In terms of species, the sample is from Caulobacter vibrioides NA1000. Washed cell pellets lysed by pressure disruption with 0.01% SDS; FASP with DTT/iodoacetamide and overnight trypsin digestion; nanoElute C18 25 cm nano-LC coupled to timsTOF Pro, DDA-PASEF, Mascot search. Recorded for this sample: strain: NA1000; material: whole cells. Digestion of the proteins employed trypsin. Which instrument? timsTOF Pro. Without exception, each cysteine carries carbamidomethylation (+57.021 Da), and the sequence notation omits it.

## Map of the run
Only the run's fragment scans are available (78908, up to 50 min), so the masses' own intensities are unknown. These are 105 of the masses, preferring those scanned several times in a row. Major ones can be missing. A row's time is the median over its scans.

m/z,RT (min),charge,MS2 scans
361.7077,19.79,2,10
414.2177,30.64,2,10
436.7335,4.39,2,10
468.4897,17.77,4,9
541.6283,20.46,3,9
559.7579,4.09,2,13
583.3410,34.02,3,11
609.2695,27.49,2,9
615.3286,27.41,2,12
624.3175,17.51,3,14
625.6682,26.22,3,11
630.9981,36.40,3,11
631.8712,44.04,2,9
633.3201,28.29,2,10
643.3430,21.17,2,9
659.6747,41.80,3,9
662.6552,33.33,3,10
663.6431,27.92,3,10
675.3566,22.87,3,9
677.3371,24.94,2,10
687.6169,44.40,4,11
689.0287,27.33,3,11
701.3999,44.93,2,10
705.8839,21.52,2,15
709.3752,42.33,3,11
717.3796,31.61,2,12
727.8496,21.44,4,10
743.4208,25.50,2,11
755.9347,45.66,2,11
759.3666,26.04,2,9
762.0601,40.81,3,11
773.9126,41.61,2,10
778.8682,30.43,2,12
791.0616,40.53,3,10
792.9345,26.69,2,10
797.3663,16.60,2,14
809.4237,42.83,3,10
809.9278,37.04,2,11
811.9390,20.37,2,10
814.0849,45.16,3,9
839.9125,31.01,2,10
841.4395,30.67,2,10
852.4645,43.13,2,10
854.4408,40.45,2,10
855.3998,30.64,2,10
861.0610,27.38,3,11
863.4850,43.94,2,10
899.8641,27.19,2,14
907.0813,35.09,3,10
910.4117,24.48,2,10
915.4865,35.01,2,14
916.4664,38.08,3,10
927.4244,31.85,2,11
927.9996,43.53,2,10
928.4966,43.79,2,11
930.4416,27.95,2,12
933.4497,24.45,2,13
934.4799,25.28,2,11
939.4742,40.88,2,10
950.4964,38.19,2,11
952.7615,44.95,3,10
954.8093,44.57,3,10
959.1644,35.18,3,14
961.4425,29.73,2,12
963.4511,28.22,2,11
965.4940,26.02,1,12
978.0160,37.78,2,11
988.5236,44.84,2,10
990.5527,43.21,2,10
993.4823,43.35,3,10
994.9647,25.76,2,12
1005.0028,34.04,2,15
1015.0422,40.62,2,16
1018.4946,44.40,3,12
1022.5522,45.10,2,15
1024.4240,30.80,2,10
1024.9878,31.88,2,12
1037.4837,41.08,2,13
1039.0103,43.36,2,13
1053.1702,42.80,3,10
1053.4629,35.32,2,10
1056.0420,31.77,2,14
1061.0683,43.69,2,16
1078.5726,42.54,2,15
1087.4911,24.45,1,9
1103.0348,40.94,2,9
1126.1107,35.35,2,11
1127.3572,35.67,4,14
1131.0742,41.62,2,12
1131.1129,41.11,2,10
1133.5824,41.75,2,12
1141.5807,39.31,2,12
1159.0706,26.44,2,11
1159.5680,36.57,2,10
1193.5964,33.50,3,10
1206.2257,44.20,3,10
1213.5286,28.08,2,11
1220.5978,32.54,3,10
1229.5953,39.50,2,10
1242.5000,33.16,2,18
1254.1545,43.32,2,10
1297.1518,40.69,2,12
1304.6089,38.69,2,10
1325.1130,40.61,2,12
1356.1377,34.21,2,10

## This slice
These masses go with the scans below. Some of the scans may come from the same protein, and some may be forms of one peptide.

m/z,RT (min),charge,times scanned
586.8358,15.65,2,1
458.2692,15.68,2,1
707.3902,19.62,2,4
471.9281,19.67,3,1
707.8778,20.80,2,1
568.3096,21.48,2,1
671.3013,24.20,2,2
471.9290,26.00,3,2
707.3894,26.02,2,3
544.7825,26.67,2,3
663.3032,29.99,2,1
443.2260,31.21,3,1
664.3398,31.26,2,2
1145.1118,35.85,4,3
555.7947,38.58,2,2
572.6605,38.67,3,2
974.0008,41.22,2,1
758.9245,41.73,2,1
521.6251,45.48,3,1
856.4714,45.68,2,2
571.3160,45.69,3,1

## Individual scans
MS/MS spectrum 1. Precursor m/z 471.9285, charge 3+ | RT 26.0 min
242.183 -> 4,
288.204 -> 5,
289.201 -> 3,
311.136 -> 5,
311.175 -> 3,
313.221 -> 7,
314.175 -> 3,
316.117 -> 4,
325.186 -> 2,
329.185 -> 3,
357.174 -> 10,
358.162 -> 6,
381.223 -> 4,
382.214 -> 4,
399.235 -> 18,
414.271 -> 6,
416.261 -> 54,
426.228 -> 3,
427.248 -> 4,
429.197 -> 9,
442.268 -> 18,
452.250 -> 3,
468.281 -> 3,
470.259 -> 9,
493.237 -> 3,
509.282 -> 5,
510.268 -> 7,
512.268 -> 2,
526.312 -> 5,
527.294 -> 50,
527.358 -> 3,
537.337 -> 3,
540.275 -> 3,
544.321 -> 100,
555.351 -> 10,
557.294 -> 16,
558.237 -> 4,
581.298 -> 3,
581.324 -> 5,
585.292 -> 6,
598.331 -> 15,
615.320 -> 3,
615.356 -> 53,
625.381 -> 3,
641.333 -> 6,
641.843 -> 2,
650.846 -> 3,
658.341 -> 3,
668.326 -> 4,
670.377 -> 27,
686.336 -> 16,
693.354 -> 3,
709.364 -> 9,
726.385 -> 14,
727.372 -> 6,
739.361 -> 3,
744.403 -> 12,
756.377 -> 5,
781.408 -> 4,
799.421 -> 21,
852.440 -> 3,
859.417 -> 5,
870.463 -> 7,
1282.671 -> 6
ID: IKAELDEAQQLR, 99%
Protein: ATP synthase subunit b (atpF, Q9AB66)
Peaks accounted for: b2 (242.18), y2 (288.20), b3 (313.22), internal DEA (316.12), internal KAE (329.19), internal ELD (358.16), y3-NH3 (399.24), a4 (414.27), y3 (416.26), internal AELD (429.20), b4 (442.27), y4-H2O (526.31), y4-NH3 (527.29), a5 (527.36), b5-H2O (537.34), y4 (544.32), b5 (555.35), y5-NH3 (598.33), y5 (615.36), y11-H2O++ (641.84), y11++ (650.85), b6 (670.38), y6-H2O (726.39), y6-NH3 (727.37), y6 (744.40), b7-H2O (781.41), b7 (799.42), b8-H2O (852.44), y7 (859.42), b8 (870.46), y11-H2O (1282.67)

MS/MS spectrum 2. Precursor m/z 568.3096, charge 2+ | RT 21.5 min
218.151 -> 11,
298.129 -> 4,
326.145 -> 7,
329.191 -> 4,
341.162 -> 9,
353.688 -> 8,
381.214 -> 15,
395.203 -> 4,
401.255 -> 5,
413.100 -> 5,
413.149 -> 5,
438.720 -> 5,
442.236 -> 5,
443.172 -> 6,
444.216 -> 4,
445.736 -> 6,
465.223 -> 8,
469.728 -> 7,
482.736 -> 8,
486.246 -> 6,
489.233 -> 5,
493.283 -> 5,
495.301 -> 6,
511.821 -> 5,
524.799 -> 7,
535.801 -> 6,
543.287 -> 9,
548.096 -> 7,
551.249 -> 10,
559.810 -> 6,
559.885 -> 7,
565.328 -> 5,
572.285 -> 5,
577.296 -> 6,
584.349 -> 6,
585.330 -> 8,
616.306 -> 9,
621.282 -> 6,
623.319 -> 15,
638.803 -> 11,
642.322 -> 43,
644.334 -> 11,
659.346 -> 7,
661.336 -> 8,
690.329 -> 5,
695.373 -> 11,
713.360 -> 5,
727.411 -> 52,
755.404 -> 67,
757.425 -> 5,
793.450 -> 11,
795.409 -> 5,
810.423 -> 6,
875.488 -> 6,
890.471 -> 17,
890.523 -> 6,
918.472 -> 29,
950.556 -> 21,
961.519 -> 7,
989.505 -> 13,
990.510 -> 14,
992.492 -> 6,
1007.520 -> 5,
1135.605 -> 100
ID: ADRVEALYAK, 99%
Protein: Feruloyl-CoA synthetase (CCNA_03446, A0A0H3CBL8)
Peaks accounted for: y2 (218.15), b3-NH3 (326.15), y3 (381.21), b4 (442.24), b9-H2O++ (486.25), y5 (565.33), b6 (642.32), a7 (727.41), b7 (755.40), y7 (793.45), a8 (890.47), b8 (918.47), a9 (961.52), b9 (989.51), b9 iso1 (990.51)

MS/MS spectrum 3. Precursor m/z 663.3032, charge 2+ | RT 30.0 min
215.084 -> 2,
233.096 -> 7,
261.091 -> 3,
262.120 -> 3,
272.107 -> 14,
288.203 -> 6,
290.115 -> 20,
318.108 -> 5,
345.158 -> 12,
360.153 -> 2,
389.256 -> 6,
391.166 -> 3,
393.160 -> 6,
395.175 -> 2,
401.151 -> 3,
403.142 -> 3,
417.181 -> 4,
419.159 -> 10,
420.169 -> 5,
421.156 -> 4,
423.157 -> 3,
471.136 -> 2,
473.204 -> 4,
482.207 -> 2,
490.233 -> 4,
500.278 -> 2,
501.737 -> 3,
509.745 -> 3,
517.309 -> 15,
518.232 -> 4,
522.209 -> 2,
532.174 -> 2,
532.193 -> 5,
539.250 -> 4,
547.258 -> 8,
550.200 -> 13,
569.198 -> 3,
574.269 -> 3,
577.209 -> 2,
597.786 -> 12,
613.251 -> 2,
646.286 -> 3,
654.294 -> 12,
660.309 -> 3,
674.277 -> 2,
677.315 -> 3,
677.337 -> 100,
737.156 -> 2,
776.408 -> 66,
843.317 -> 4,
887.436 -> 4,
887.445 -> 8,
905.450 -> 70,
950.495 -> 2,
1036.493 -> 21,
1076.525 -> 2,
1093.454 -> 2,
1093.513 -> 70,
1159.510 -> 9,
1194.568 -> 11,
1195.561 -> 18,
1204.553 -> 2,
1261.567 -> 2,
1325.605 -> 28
ID: MTGMEVCQTLR, 99%
Protein: Two-component response regulator protein (CCNA_01351, A0A0H3C6A7)
Peaks accounted for: b2-H2O (215.08), b2 (233.10), internal ME (261.09), a3 (262.12), b3-H2O (272.11), y2 (288.20), b3 (290.12), y3 (389.26), a4 (393.16), b4-H2O (403.14), internal GMEV (417.18), internal TGME (419.16), b4 (421.16), y4-NH3 (500.28), y8-H2O++ (509.75), y4 (517.31), a5 (522.21), b5-H2O (532.19), y9++ (547.26), b5 (550.20), y10++ (597.79), precursor-H2O++ (654.29), y5-NH3 (660.31), y5 (677.34), y6 (776.41), y7-H2O (887.44), y7 (905.45), y8 (1036.49), y9 (1093.51), y10 (1194.57), precursor (1325.61)

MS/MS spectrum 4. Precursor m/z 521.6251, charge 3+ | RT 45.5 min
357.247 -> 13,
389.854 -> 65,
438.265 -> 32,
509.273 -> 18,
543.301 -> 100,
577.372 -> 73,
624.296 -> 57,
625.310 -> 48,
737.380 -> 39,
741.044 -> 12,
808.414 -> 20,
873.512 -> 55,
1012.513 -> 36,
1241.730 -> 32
ID: VLPGALFGALDGYAAK, 90%
Protein: ATP synthase subunit b (atpF, Q9AB66)
Peaks accounted for: b5 (438.27), y5 (509.27), y6 (624.30), y7 (737.38), y8 (808.41), y10 (1012.51)

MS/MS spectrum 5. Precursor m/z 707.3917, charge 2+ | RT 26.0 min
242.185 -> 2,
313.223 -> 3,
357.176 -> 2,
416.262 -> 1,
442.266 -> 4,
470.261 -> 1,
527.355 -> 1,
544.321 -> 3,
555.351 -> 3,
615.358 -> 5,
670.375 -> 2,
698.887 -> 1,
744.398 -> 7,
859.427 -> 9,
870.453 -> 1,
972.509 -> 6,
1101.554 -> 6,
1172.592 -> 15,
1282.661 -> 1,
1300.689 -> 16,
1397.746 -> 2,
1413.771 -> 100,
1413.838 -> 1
Same neutral mass as scan 1, at another charge and at about the same time. Shared peaks include scan 1's b5, b6, b8, y3, y4, y5, y6 and y7.
ID: IKAELDEAQQLR, 99%
Protein: ATP synthase subunit b (atpF, Q9AB66)
Peaks accounted for: b2 (242.19), b3 (313.22), y3 (416.26), b4 (442.27), a5 (527.36), y4 (544.32), b5 (555.35), y5 (615.36), b6 (670.38), y6 (744.40), y7 (859.43), b8 (870.45), y8 (972.51), y9 (1101.55), y10 (1172.59), y11-H2O (1282.66), y11 (1300.69), precursor (1413.77)

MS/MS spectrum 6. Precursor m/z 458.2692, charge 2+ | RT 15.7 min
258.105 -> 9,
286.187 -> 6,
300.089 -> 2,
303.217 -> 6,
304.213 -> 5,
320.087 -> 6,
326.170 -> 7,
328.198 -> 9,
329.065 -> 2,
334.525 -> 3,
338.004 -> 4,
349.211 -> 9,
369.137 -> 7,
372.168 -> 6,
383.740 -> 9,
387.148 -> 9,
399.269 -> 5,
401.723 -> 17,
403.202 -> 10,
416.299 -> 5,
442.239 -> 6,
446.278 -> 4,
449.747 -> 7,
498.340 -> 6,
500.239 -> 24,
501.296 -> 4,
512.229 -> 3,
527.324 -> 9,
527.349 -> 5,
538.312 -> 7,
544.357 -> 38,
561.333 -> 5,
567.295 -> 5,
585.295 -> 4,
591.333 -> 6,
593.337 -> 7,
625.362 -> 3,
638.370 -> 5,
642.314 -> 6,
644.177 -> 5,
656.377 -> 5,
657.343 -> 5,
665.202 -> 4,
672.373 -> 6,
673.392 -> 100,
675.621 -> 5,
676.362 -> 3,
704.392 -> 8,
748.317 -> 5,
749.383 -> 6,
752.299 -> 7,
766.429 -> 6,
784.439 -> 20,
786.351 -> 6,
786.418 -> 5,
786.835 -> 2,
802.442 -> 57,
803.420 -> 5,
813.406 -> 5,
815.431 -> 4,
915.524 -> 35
ID: LEEQIKR, 99%
Protein: ATP synthase subunit b (atpF, Q9AB66)
Peaks accounted for: y2-NH3 (286.19), y2 (303.22), y5-H2O++ (328.20), y3-NH3 (399.27), y6++ (401.72), y3 (416.30), precursor-NH3++ (449.75), b4 (500.24), y4-NH3 (527.32), y4 (544.36), y5-NH3 (656.38), y5 (673.39), y6-H2O (784.44), y6 (802.44), precursor (915.52)

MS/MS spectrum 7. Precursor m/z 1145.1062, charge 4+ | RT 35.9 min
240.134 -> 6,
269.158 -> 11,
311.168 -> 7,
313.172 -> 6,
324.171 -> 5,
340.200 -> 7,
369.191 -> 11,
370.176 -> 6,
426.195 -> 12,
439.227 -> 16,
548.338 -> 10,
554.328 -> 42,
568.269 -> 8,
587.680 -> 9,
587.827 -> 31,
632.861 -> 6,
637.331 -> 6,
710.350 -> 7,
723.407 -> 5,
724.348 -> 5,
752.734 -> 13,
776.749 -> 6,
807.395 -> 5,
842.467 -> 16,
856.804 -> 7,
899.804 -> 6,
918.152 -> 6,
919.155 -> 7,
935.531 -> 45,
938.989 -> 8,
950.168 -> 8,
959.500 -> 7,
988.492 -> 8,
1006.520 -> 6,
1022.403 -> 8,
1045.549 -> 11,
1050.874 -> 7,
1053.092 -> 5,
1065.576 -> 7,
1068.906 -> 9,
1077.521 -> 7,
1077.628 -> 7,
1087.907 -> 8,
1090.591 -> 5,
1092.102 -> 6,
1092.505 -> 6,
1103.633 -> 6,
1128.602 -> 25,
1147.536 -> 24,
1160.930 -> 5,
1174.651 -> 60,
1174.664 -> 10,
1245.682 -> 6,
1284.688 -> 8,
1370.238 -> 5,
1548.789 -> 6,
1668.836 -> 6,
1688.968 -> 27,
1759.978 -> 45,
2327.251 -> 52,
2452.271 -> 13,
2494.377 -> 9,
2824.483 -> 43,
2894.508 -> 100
ID: unknown

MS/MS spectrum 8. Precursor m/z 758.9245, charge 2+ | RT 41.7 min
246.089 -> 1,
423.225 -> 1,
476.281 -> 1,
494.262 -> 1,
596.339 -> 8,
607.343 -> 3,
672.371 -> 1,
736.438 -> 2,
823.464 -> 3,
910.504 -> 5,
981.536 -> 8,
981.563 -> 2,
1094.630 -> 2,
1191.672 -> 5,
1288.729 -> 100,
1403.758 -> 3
ID: IDPPLASSFITTVR, 99%
Protein: Two-component response regulator protein (CCNA_01351, A0A0H3C6A7)
Peaks accounted for: b4 (423.23), y4 (476.28), y11++ (596.34), b6 (607.34), y6 (736.44), y7 (823.46), y8 (910.50), y9 (981.54), y10 (1094.63), y11 (1191.67), y12 (1288.73), y13 (1403.76)

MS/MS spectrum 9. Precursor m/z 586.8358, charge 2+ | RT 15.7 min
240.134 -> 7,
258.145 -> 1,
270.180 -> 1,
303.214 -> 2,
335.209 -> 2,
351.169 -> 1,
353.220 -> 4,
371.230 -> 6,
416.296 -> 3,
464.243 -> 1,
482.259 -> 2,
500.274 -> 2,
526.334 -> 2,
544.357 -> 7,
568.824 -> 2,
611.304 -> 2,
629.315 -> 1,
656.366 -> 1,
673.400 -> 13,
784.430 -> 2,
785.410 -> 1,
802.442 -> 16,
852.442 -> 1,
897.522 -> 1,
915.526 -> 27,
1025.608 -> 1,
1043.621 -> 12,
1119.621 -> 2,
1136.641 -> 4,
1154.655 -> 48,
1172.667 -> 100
Against scan 6, this peptide measures about 257.13 Da heavier. Shared peaks include scan 6's y2, y3, y4, y5 and y6.
ID: EKLEEQIKR, 99%
Protein: ATP synthase subunit b (atpF, Q9AB66)
Peaks accounted for: b2-H2O (240.13), b2 (258.15), y2 (303.21), b3-H2O (353.22), b3 (371.23), y3 (416.30), b4-H2O (482.26), b4 (500.27), y4 (544.36), b5-H2O (611.30), b5 (629.32), y5-NH3 (656.37), y5 (673.40), y6-H2O (784.43), y6-NH3 (785.41), y6 (802.44), b7-H2O (852.44), y7-H2O (897.52), y7 (915.53), y8-H2O (1025.61), y8 (1043.62), precursor (1172.67)

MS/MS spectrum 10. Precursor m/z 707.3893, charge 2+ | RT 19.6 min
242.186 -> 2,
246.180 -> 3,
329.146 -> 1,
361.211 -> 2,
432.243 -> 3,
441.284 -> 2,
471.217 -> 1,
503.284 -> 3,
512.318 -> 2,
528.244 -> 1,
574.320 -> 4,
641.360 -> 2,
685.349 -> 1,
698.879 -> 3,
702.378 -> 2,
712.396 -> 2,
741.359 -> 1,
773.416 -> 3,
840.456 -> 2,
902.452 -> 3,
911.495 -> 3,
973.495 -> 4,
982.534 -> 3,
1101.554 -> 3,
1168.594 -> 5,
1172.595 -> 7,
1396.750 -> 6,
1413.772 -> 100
ID: KIAQAEAQAAADVK, 99%
Protein: ATP synthase subunit b (atpF, Q9AB66)
Peaks accounted for: b2 (242.19), y2 (246.18), internal QAE (329.15), y3 (361.21), y4 (432.24), b4 (441.28), y5 (503.28), b5 (512.32), y6 (574.32), b6 (641.36), y7-NH3 (685.35), precursor-NH3++ (698.88), y7 (702.38), b7 (712.40), y8 (773.42), b8 (840.46), y9 (902.45), b9 (911.50), y10 (973.50), b10 (982.53), y11 (1101.55), b12 (1168.59), y12 (1172.60), precursor (1413.77)

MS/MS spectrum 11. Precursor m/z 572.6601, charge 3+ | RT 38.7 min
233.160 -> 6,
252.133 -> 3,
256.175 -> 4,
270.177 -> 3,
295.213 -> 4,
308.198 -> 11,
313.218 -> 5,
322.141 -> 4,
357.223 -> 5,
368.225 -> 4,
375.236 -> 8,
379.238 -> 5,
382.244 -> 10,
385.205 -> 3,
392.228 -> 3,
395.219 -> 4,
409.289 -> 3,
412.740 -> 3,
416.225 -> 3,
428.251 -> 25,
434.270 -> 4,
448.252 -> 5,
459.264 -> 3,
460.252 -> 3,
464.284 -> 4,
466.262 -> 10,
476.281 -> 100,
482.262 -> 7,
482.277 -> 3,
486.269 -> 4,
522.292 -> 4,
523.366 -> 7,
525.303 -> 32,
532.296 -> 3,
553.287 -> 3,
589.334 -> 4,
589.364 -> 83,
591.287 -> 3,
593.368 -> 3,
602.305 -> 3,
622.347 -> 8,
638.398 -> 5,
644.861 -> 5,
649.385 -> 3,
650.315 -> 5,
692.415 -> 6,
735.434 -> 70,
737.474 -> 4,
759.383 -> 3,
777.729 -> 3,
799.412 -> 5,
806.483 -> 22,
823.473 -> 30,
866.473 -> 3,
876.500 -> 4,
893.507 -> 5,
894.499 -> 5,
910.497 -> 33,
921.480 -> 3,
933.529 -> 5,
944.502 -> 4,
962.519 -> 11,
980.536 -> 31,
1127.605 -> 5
Relative to scan 8, the neutral mass is about 199.12 Da heavier. Shared peaks include scan 8's y4, y7 and y8. Shifted by that mass: that scan's b4 to 622.35 (b6 here), b6 to 806.48 (b8 here).
ID: AKIDPPLASSFITTVR, 99%
Protein: Two-component response regulator protein (CCNA_01351, A0A0H3C6A7)
Peaks accounted for: y2-H2O (256.18), b3-H2O (295.21), internal PPL (308.20), b3 (313.22), internal SSF (322.14), y3-H2O (357.22), b7++ (368.23), y3 (375.24), b4 (428.25), y4-NH3 (459.26), internal PPLAS (466.26), y4 (476.28), b10-NH3++ (482.26), b5 (525.30), y5 (589.36), b6 (622.35), y12++ (644.86), b7 (735.43), b8 (806.48), y7 (823.47), b9-NH3 (876.50), b9 (893.51), y8 (910.50), b10-H2O (962.52), b10 (980.54), b11 (1127.61)

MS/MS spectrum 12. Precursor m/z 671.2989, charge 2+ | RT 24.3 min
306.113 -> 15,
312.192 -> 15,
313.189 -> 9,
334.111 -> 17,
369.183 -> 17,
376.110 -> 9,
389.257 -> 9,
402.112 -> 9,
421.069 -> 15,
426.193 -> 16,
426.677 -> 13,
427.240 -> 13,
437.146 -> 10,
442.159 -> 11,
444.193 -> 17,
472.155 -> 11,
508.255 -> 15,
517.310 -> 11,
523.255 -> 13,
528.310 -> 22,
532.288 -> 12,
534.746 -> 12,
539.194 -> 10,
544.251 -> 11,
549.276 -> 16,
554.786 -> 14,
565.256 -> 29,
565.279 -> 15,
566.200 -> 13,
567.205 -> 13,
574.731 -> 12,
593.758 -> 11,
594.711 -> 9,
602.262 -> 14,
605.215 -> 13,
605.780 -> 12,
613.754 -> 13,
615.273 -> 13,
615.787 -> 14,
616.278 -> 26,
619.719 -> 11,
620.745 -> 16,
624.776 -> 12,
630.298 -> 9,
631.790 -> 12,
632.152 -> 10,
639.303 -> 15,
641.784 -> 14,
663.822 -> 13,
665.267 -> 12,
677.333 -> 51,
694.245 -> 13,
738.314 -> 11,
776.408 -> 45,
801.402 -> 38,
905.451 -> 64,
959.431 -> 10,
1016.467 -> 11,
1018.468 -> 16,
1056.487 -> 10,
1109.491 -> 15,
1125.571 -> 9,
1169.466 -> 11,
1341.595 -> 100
Compared with scan 3, this peptide measures about 15.99 Da heavier. Recurring here: scan 3's y3, y4, y5, y6 and y7. Shifted by that mass, divided by the ion's charge: scan 3's b4 to 437.15, b5 to 566.20, y9 to 1109.49, y10++ to 605.78.
ID: MTGM[Oxidation]EVCQTLR, 90%; else M[Oxidation]TGMEVCQTLR, 5%
Same sequence; the site is what is uncertain.
Protein: Two-component response regulator protein (CCNA_01351, A0A0H3C6A7)
Peaks accounted for (top candidate): internal TGM[Oxidation] (306.11), y3 (389.26), b4 (437.15), y4 (517.31), b5 (566.20), y10++ (605.78), precursor-CH4SO++ (639.30), b6 (665.27), y5 (677.33), y6 (776.41), y7 (905.45), y9 (1109.49), precursor (1341.60)

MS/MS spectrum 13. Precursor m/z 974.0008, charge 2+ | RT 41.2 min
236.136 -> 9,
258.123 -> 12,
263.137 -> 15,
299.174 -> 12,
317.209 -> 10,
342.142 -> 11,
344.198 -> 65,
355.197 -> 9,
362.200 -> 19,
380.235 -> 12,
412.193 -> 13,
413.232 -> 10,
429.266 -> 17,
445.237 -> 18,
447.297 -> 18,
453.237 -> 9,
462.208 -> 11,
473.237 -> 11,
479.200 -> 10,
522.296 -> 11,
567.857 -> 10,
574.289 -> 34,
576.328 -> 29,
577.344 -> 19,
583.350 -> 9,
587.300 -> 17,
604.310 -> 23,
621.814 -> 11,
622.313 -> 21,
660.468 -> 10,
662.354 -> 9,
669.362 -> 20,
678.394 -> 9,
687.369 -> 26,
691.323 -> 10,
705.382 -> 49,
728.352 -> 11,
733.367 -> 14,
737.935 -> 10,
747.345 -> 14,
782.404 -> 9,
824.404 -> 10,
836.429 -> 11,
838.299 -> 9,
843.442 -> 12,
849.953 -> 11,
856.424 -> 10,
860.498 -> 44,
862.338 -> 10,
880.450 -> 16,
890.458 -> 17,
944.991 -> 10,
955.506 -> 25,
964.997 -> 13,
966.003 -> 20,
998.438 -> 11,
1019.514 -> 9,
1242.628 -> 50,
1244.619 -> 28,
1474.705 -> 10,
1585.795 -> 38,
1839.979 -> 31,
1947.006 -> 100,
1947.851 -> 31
ID: FTILTEPPSIDAGEITDK, 90%
Protein: Feruloyl-CoA synthetase (CCNA_03446, A0A0H3CBL8)
Peaks accounted for: b3-H2O (344.20), b3 (362.20), b5 (576.33), y5-H2O (587.30), y12++ (621.81), b6-H2O (687.37), b6 (705.38), y14-NH3++ (728.35), y7 (733.37), y16++ (849.95), precursor-H2O++ (965.00), y12 (1242.63), y15 (1585.80), precursor (1947.01)

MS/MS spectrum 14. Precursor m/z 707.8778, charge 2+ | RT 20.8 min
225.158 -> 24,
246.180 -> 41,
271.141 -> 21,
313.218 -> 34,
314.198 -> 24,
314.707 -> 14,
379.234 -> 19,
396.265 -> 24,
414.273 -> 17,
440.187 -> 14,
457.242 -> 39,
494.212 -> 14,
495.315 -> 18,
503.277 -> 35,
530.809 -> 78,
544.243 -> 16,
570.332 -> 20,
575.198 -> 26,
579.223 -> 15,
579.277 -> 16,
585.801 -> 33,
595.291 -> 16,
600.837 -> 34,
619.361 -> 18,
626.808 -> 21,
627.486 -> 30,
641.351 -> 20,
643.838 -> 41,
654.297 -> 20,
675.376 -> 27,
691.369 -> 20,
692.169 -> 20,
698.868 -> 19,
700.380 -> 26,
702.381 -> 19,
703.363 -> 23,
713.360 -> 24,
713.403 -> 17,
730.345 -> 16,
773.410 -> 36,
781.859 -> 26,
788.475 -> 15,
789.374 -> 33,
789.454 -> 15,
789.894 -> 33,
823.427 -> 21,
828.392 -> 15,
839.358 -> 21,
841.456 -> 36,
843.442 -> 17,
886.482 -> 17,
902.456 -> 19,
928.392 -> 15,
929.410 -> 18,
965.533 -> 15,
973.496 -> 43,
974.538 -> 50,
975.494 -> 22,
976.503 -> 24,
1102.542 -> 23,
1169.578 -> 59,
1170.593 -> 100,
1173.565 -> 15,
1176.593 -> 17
Compared with scan 10, the neutral mass is about 0.98 Da heavier. Recurring here: scan 10's y2, y5, y7, y8, y9 and y10. Shifted by that mass: that scan's b12 to 1169.58, y11 to 1102.54, y12 to 1173.57.
ID: KIAQ[Deamidated]AEAQAAADVK, 99%
Protein: ATP synthase subunit b (atpF, Q9AB66)
Peaks accounted for: b2-NH3 (225.16), y2 (246.18), internal AQA (271.14), b3 (313.22), y5 (503.28), y13++ (643.84), precursor-H2O++ (698.87), y7 (702.38), y8 (773.41), b8-H2O (823.43), b8 (841.46), y9 (902.46), y10 (973.50), y11 (1102.54), b12 (1169.58), y12 (1173.57)

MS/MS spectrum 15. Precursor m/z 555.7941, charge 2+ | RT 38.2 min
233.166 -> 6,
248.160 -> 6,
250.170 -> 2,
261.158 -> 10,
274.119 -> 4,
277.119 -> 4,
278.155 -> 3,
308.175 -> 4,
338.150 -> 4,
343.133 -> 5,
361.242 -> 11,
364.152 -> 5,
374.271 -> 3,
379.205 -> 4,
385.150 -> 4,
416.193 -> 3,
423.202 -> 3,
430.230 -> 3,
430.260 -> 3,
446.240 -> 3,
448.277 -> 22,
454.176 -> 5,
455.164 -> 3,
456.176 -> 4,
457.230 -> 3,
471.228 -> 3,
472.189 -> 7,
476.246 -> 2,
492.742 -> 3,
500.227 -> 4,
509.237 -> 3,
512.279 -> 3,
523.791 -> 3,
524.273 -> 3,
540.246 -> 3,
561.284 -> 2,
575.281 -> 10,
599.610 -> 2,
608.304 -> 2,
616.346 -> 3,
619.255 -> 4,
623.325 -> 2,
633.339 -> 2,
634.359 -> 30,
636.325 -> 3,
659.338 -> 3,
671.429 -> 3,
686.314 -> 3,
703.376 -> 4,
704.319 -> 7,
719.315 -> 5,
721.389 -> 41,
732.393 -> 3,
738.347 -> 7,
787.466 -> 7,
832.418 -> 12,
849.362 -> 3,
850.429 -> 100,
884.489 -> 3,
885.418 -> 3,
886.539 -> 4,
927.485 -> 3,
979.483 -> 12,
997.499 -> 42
ID: LFESWSLTK, 99%
Protein: Conserved transmembrane protein (CCNA_02680, A0A0H3C9N7)
Peaks accounted for: a2 (233.17), y2 (248.16), b2 (261.16), internal SW (274.12), internal FE (277.12), y3 (361.24), internal FES (364.15), y4-H2O (430.26), y4 (448.28), y5-H2O (616.35), y5 (634.36), y6-H2O (703.38), y6 (721.39), y7-H2O (832.42), y7 (850.43), y8-H2O (979.48), y8 (997.50)

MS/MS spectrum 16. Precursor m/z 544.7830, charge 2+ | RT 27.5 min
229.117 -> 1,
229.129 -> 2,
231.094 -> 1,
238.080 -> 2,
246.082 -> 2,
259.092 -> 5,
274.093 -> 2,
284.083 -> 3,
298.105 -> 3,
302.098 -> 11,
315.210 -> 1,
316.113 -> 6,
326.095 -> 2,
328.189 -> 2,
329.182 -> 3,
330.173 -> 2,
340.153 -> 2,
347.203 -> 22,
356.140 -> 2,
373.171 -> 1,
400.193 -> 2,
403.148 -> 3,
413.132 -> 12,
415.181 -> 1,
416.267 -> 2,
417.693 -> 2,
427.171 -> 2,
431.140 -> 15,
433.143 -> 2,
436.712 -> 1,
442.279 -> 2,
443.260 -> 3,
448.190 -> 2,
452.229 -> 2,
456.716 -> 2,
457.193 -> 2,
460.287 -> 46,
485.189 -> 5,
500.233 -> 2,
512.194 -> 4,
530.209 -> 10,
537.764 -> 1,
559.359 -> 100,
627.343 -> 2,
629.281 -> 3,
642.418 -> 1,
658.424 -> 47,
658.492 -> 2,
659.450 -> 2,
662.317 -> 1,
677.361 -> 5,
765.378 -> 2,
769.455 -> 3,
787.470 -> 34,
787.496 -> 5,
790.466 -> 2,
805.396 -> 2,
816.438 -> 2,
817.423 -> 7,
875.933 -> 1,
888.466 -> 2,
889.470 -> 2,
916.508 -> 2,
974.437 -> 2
ID: DGEEVVLTAR, 99%
Protein: Two-component response regulator protein (CCNA_01351, A0A0H3C6A7)
Peaks accounted for: internal EV (229.12), y2-NH3 (229.13), internal EE (259.09), internal GEE-H2O (298.11), b3 (302.10), internal GEE (316.11), internal EVV (328.19), y3 (347.20), a4 (403.15), b4-H2O (413.13), internal GEEV (415.18), b4 (431.14), y4-H2O (442.28), y4-NH3 (443.26), y4 (460.29), b5-H2O (512.19), b5 (530.21), y5 (559.36), b6 (629.28), y6 (658.42), y7-H2O (769.46), y7 (787.47), y8 (916.51)

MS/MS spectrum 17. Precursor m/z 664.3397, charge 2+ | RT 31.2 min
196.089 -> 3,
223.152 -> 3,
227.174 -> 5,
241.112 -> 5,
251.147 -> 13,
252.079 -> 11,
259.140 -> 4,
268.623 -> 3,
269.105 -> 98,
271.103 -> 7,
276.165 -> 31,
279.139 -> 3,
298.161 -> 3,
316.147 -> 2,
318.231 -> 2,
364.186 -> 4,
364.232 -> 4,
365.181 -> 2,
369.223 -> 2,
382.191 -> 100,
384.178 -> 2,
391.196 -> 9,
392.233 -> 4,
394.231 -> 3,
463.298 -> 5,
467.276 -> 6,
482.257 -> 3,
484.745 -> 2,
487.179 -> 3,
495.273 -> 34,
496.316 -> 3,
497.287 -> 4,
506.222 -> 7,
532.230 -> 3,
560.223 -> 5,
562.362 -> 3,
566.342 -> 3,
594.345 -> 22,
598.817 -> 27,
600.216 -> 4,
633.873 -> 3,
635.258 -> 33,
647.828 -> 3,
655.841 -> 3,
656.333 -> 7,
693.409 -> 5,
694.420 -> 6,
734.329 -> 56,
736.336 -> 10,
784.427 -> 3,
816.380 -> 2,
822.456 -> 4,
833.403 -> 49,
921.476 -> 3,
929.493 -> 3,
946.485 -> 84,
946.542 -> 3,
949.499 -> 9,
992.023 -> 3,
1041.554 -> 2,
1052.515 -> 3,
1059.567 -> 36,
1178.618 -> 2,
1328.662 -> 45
ID: MHILVVEDDTR, 99%
Protein: Two-component response regulator protein (CCNA_01351, A0A0H3C6A7)
Peaks accounted for: internal IL (227.17), a2 (241.11), y2-NH3 (259.14), b2 (269.11), y2 (276.17), b3-H2O (364.19), internal HIL (364.23), b3 (382.19), y3 (391.20), a4 (467.28), b4 (495.27), y4 (506.22), b5 (594.35), y10++ (598.82), y5 (635.26), b6 (693.41), y6 (734.33), y7-NH3 (816.38), b7 (822.46), y7 (833.40), y8 (946.49), y9-H2O (1041.55), b9 (1052.52), y9 (1059.57), y10-H2O (1178.62)

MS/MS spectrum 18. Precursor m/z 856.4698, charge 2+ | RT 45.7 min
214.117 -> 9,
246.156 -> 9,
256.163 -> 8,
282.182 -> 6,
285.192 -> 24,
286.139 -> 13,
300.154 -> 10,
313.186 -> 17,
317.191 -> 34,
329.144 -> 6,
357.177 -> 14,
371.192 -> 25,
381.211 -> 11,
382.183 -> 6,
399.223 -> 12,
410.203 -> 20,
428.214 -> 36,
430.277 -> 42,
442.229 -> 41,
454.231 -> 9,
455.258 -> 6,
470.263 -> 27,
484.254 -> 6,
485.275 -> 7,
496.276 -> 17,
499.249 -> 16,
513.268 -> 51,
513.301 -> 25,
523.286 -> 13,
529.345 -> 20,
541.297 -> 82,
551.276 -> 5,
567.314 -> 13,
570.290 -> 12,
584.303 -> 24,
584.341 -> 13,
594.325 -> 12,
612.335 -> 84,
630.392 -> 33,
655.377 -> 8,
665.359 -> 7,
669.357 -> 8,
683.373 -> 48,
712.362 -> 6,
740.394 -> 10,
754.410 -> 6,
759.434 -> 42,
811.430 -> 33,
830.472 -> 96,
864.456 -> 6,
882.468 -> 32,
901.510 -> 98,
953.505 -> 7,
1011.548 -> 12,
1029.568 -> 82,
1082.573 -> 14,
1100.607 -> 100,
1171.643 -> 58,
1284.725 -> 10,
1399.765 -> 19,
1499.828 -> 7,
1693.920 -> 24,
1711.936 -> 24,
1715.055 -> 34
ID: AAAVDLAAQAAETVLAAR, 99%
Protein: ATP synthase subunit b (atpF, Q9AB66)
Peaks accounted for: b3 (214.12), y2 (246.16), internal LAA (256.16), a4 (285.19), internal AVD (286.14), internal DLA (300.15), b4 (313.19), y3 (317.19), internal AAVD (357.18), internal DLAA (371.19), internal AVDL (399.22), b5-H2O (410.20), b5 (428.21), y4 (430.28), a6 (513.30), b6-H2O (523.29), y5 (529.35), b6 (541.30), a7 (584.34), b7-H2O (594.33), b7 (612.34), y6 (630.39), a8 (655.38), b8-H2O (665.36), b8 (683.37), y7 (759.43), b9 (811.43), y8 (830.47), b10-H2O (864.46), b10 (882.47), y9 (901.51), b11 (953.51), y10-H2O (1011.55), y10 (1029.57), y11 (1100.61), y12 (1171.64), y13 (1284.73), y14 (1399.77), precursor (1711.94)

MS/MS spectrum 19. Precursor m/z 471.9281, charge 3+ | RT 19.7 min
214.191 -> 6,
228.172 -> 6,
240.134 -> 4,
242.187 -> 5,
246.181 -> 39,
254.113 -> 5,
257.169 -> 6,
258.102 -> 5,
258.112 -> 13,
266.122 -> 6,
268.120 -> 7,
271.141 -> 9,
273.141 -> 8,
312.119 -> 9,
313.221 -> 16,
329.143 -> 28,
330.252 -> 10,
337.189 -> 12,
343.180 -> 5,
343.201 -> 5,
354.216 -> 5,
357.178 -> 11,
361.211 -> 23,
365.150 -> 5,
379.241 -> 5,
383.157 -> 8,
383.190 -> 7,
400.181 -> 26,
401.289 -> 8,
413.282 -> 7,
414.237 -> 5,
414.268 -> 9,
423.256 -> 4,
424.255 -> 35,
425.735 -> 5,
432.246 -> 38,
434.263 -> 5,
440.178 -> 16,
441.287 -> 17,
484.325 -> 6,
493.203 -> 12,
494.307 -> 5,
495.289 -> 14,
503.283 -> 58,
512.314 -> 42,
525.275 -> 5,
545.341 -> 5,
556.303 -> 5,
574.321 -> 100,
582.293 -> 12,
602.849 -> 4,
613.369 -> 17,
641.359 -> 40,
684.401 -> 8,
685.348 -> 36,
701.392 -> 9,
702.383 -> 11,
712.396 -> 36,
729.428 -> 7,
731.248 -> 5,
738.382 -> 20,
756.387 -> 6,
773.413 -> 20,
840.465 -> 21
The same neutral mass as scan 10, at another charge and at about the same time. Shared peaks include that scan's b8, y2, y3, y4, y5, y6, y7 and y8.
ID: KIAQAEAQAAADVK, 99%
Protein: ATP synthase subunit b (atpF, Q9AB66)
Peaks accounted for: a2 (214.19), y2-H2O (228.17), b2 (242.19), y2 (246.18), internal AQA (271.14), b3 (313.22), y7-NH3++ (343.18), y3-H2O (343.20), internal AADV (357.18), y3 (361.21), internal AQAE (400.18), y4-H2O (414.24), b4-NH3 (424.26), y4 (432.25), b4 (441.29), a5 (484.33), b5-H2O (494.31), b5-NH3 (495.29), y5 (503.28), b5 (512.31), y6-H2O (556.30), y6 (574.32), a6 (613.37), b6 (641.36), a7 (684.40), y7-NH3 (685.35), y7 (702.38), b7 (712.40), y8-NH3 (756.39), y8 (773.41), b8 (840.47)

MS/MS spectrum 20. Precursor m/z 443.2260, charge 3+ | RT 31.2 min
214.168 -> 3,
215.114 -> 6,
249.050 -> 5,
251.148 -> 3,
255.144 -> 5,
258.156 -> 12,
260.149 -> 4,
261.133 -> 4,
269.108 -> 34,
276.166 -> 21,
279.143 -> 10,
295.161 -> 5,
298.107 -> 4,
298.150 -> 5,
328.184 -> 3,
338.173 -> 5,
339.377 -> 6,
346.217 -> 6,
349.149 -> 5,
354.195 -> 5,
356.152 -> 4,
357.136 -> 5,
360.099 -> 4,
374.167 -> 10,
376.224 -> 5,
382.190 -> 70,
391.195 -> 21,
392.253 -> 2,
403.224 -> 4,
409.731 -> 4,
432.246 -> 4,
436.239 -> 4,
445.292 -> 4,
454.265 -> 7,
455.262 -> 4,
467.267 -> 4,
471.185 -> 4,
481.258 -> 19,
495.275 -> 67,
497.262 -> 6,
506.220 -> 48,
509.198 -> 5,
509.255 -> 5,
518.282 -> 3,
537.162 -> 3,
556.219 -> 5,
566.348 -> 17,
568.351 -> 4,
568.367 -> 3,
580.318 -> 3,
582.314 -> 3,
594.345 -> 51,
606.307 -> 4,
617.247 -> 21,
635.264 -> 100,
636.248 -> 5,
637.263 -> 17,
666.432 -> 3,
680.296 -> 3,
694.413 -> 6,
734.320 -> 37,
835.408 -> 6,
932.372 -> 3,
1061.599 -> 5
The same neutral mass as scan 17, in a different charge state and at about the same time. The peaks in common include scan 17's b2, b3, b4, b5, y2, y3, y4 and y5.
ID: MHILVVEDDTR, 99%
Protein: Two-component response regulator protein (CCNA_01351, A0A0H3C6A7)
Peaks accounted for: internal HI (251.15), y2-H2O (258.16), b2 (269.11), y2 (276.17), a3 (354.20), y3-NH3 (374.17), b3 (382.19), y3 (391.20), b4 (495.28), y4 (506.22), a5 (566.35), b5 (594.35), y5-H2O (617.25), y5 (635.26)

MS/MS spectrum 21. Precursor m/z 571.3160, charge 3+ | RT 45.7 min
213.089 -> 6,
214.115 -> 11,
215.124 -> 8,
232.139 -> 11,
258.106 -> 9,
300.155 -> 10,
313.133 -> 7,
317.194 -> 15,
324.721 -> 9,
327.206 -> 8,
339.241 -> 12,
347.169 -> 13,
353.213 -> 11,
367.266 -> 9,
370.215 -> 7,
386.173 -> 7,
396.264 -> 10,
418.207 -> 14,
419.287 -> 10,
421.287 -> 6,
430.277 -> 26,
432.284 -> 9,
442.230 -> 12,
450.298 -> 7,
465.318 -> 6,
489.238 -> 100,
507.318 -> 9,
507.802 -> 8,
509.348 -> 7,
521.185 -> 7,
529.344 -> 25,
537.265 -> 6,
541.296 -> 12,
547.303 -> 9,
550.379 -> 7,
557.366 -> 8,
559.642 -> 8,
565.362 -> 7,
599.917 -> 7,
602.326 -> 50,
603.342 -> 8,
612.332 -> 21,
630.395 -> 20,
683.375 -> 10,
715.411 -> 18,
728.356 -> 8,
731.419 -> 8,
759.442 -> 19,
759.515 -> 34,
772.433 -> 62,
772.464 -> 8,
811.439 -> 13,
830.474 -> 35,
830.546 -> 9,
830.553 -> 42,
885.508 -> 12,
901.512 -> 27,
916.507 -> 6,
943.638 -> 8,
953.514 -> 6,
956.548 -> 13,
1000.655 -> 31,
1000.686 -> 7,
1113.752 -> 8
Same neutral mass as scan 18, at another charge and at about the same time. The peaks in common include scan 18's b11, y3, y4, y5, y6, y7, y8 and y9.
ID: AAAVDLAAQAAETVLAAR, 99%
Protein: ATP synthase subunit b (atpF, Q9AB66)
Peaks accounted for: b3 (214.12), internal DLA (300.16), y3 (317.19), y4 (430.28), y5 (529.34), b6 (541.30), b7 (612.33), y6 (630.40), b8 (683.38), y7 (759.44), b9 (811.44), y8 (830.47), y9 (901.51), b11 (953.51)

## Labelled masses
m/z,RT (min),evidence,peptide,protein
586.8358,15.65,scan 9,EKLEEQIKR,atpF
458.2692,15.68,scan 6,LEEQIKR,atpF
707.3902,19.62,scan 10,KIAQAEAQAAADVK,atpF
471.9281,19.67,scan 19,KIAQAEAQAAADVK,atpF
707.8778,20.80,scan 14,KIAQ[Deamidated]AEAQAAADVK,atpF
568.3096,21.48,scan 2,ADRVEALYAK,Feruloyl-CoA synthetase (A0A0H3CBL8)
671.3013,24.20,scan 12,MTGM[Oxidation]EVCQTLR (site uncertain),Two-component response regulator protein (A0A0H3C6A7)
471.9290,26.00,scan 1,IKAELDEAQQLR,atpF
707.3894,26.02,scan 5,IKAELDEAQQLR,atpF
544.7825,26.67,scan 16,DGEEVVLTAR,Two-component response regulator protein (A0A0H3C6A7)
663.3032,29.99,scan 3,MTGMEVCQTLR,Two-component response regulator protein (A0A0H3C6A7)
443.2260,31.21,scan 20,MHILVVEDDTR,Two-component response regulator protein (A0A0H3C6A7)
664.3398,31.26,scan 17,MHILVVEDDTR,Two-component response regulator protein (A0A0H3C6A7)
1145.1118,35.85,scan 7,not assigned,-
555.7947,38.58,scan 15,LFESWSLTK,Conserved transmembrane protein (A0A0H3C9N7)
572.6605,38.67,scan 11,AKIDPPLASSFITTVR,Two-component response regulator protein (A0A0H3C6A7)
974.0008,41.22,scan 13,FTILTEPPSIDAGEITDK,Feruloyl-CoA synthetase (A0A0H3CBL8)
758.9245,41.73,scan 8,IDPPLASSFITTVR,Two-component response regulator protein (A0A0H3C6A7)
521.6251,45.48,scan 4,VLPGALFGALDGYAAK,atpF
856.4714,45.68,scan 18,AAAVDLAAQAAETVLAAR,atpF
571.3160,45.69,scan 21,AAAVDLAAQAAETVLAAR,atpF

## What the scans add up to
- Scans 1, 4, 5, 6, 9, 10, 14, 18, 19 and 21: 6 peptides of ATP synthase subunit b (atpF, Q9AB66). These scans cover residues 32-59, 100-108 and 116-147 of its 169 residues.
- Scans 2 and 13: 2 peptides of Feruloyl-CoA synthetase (CCNA_03446, A0A0H3CBL8). These scans cover residues 573-590 and 603-612 of its 621 residues.
- Scans 3, 8, 11, 12, 16, 17 and 20: 5 peptides of Two-component response regulator protein (CCNA_01351, A0A0H3C6A7). These scans cover residues 1-11, 65-75, 155-164 and 210-225 of its 242 residues.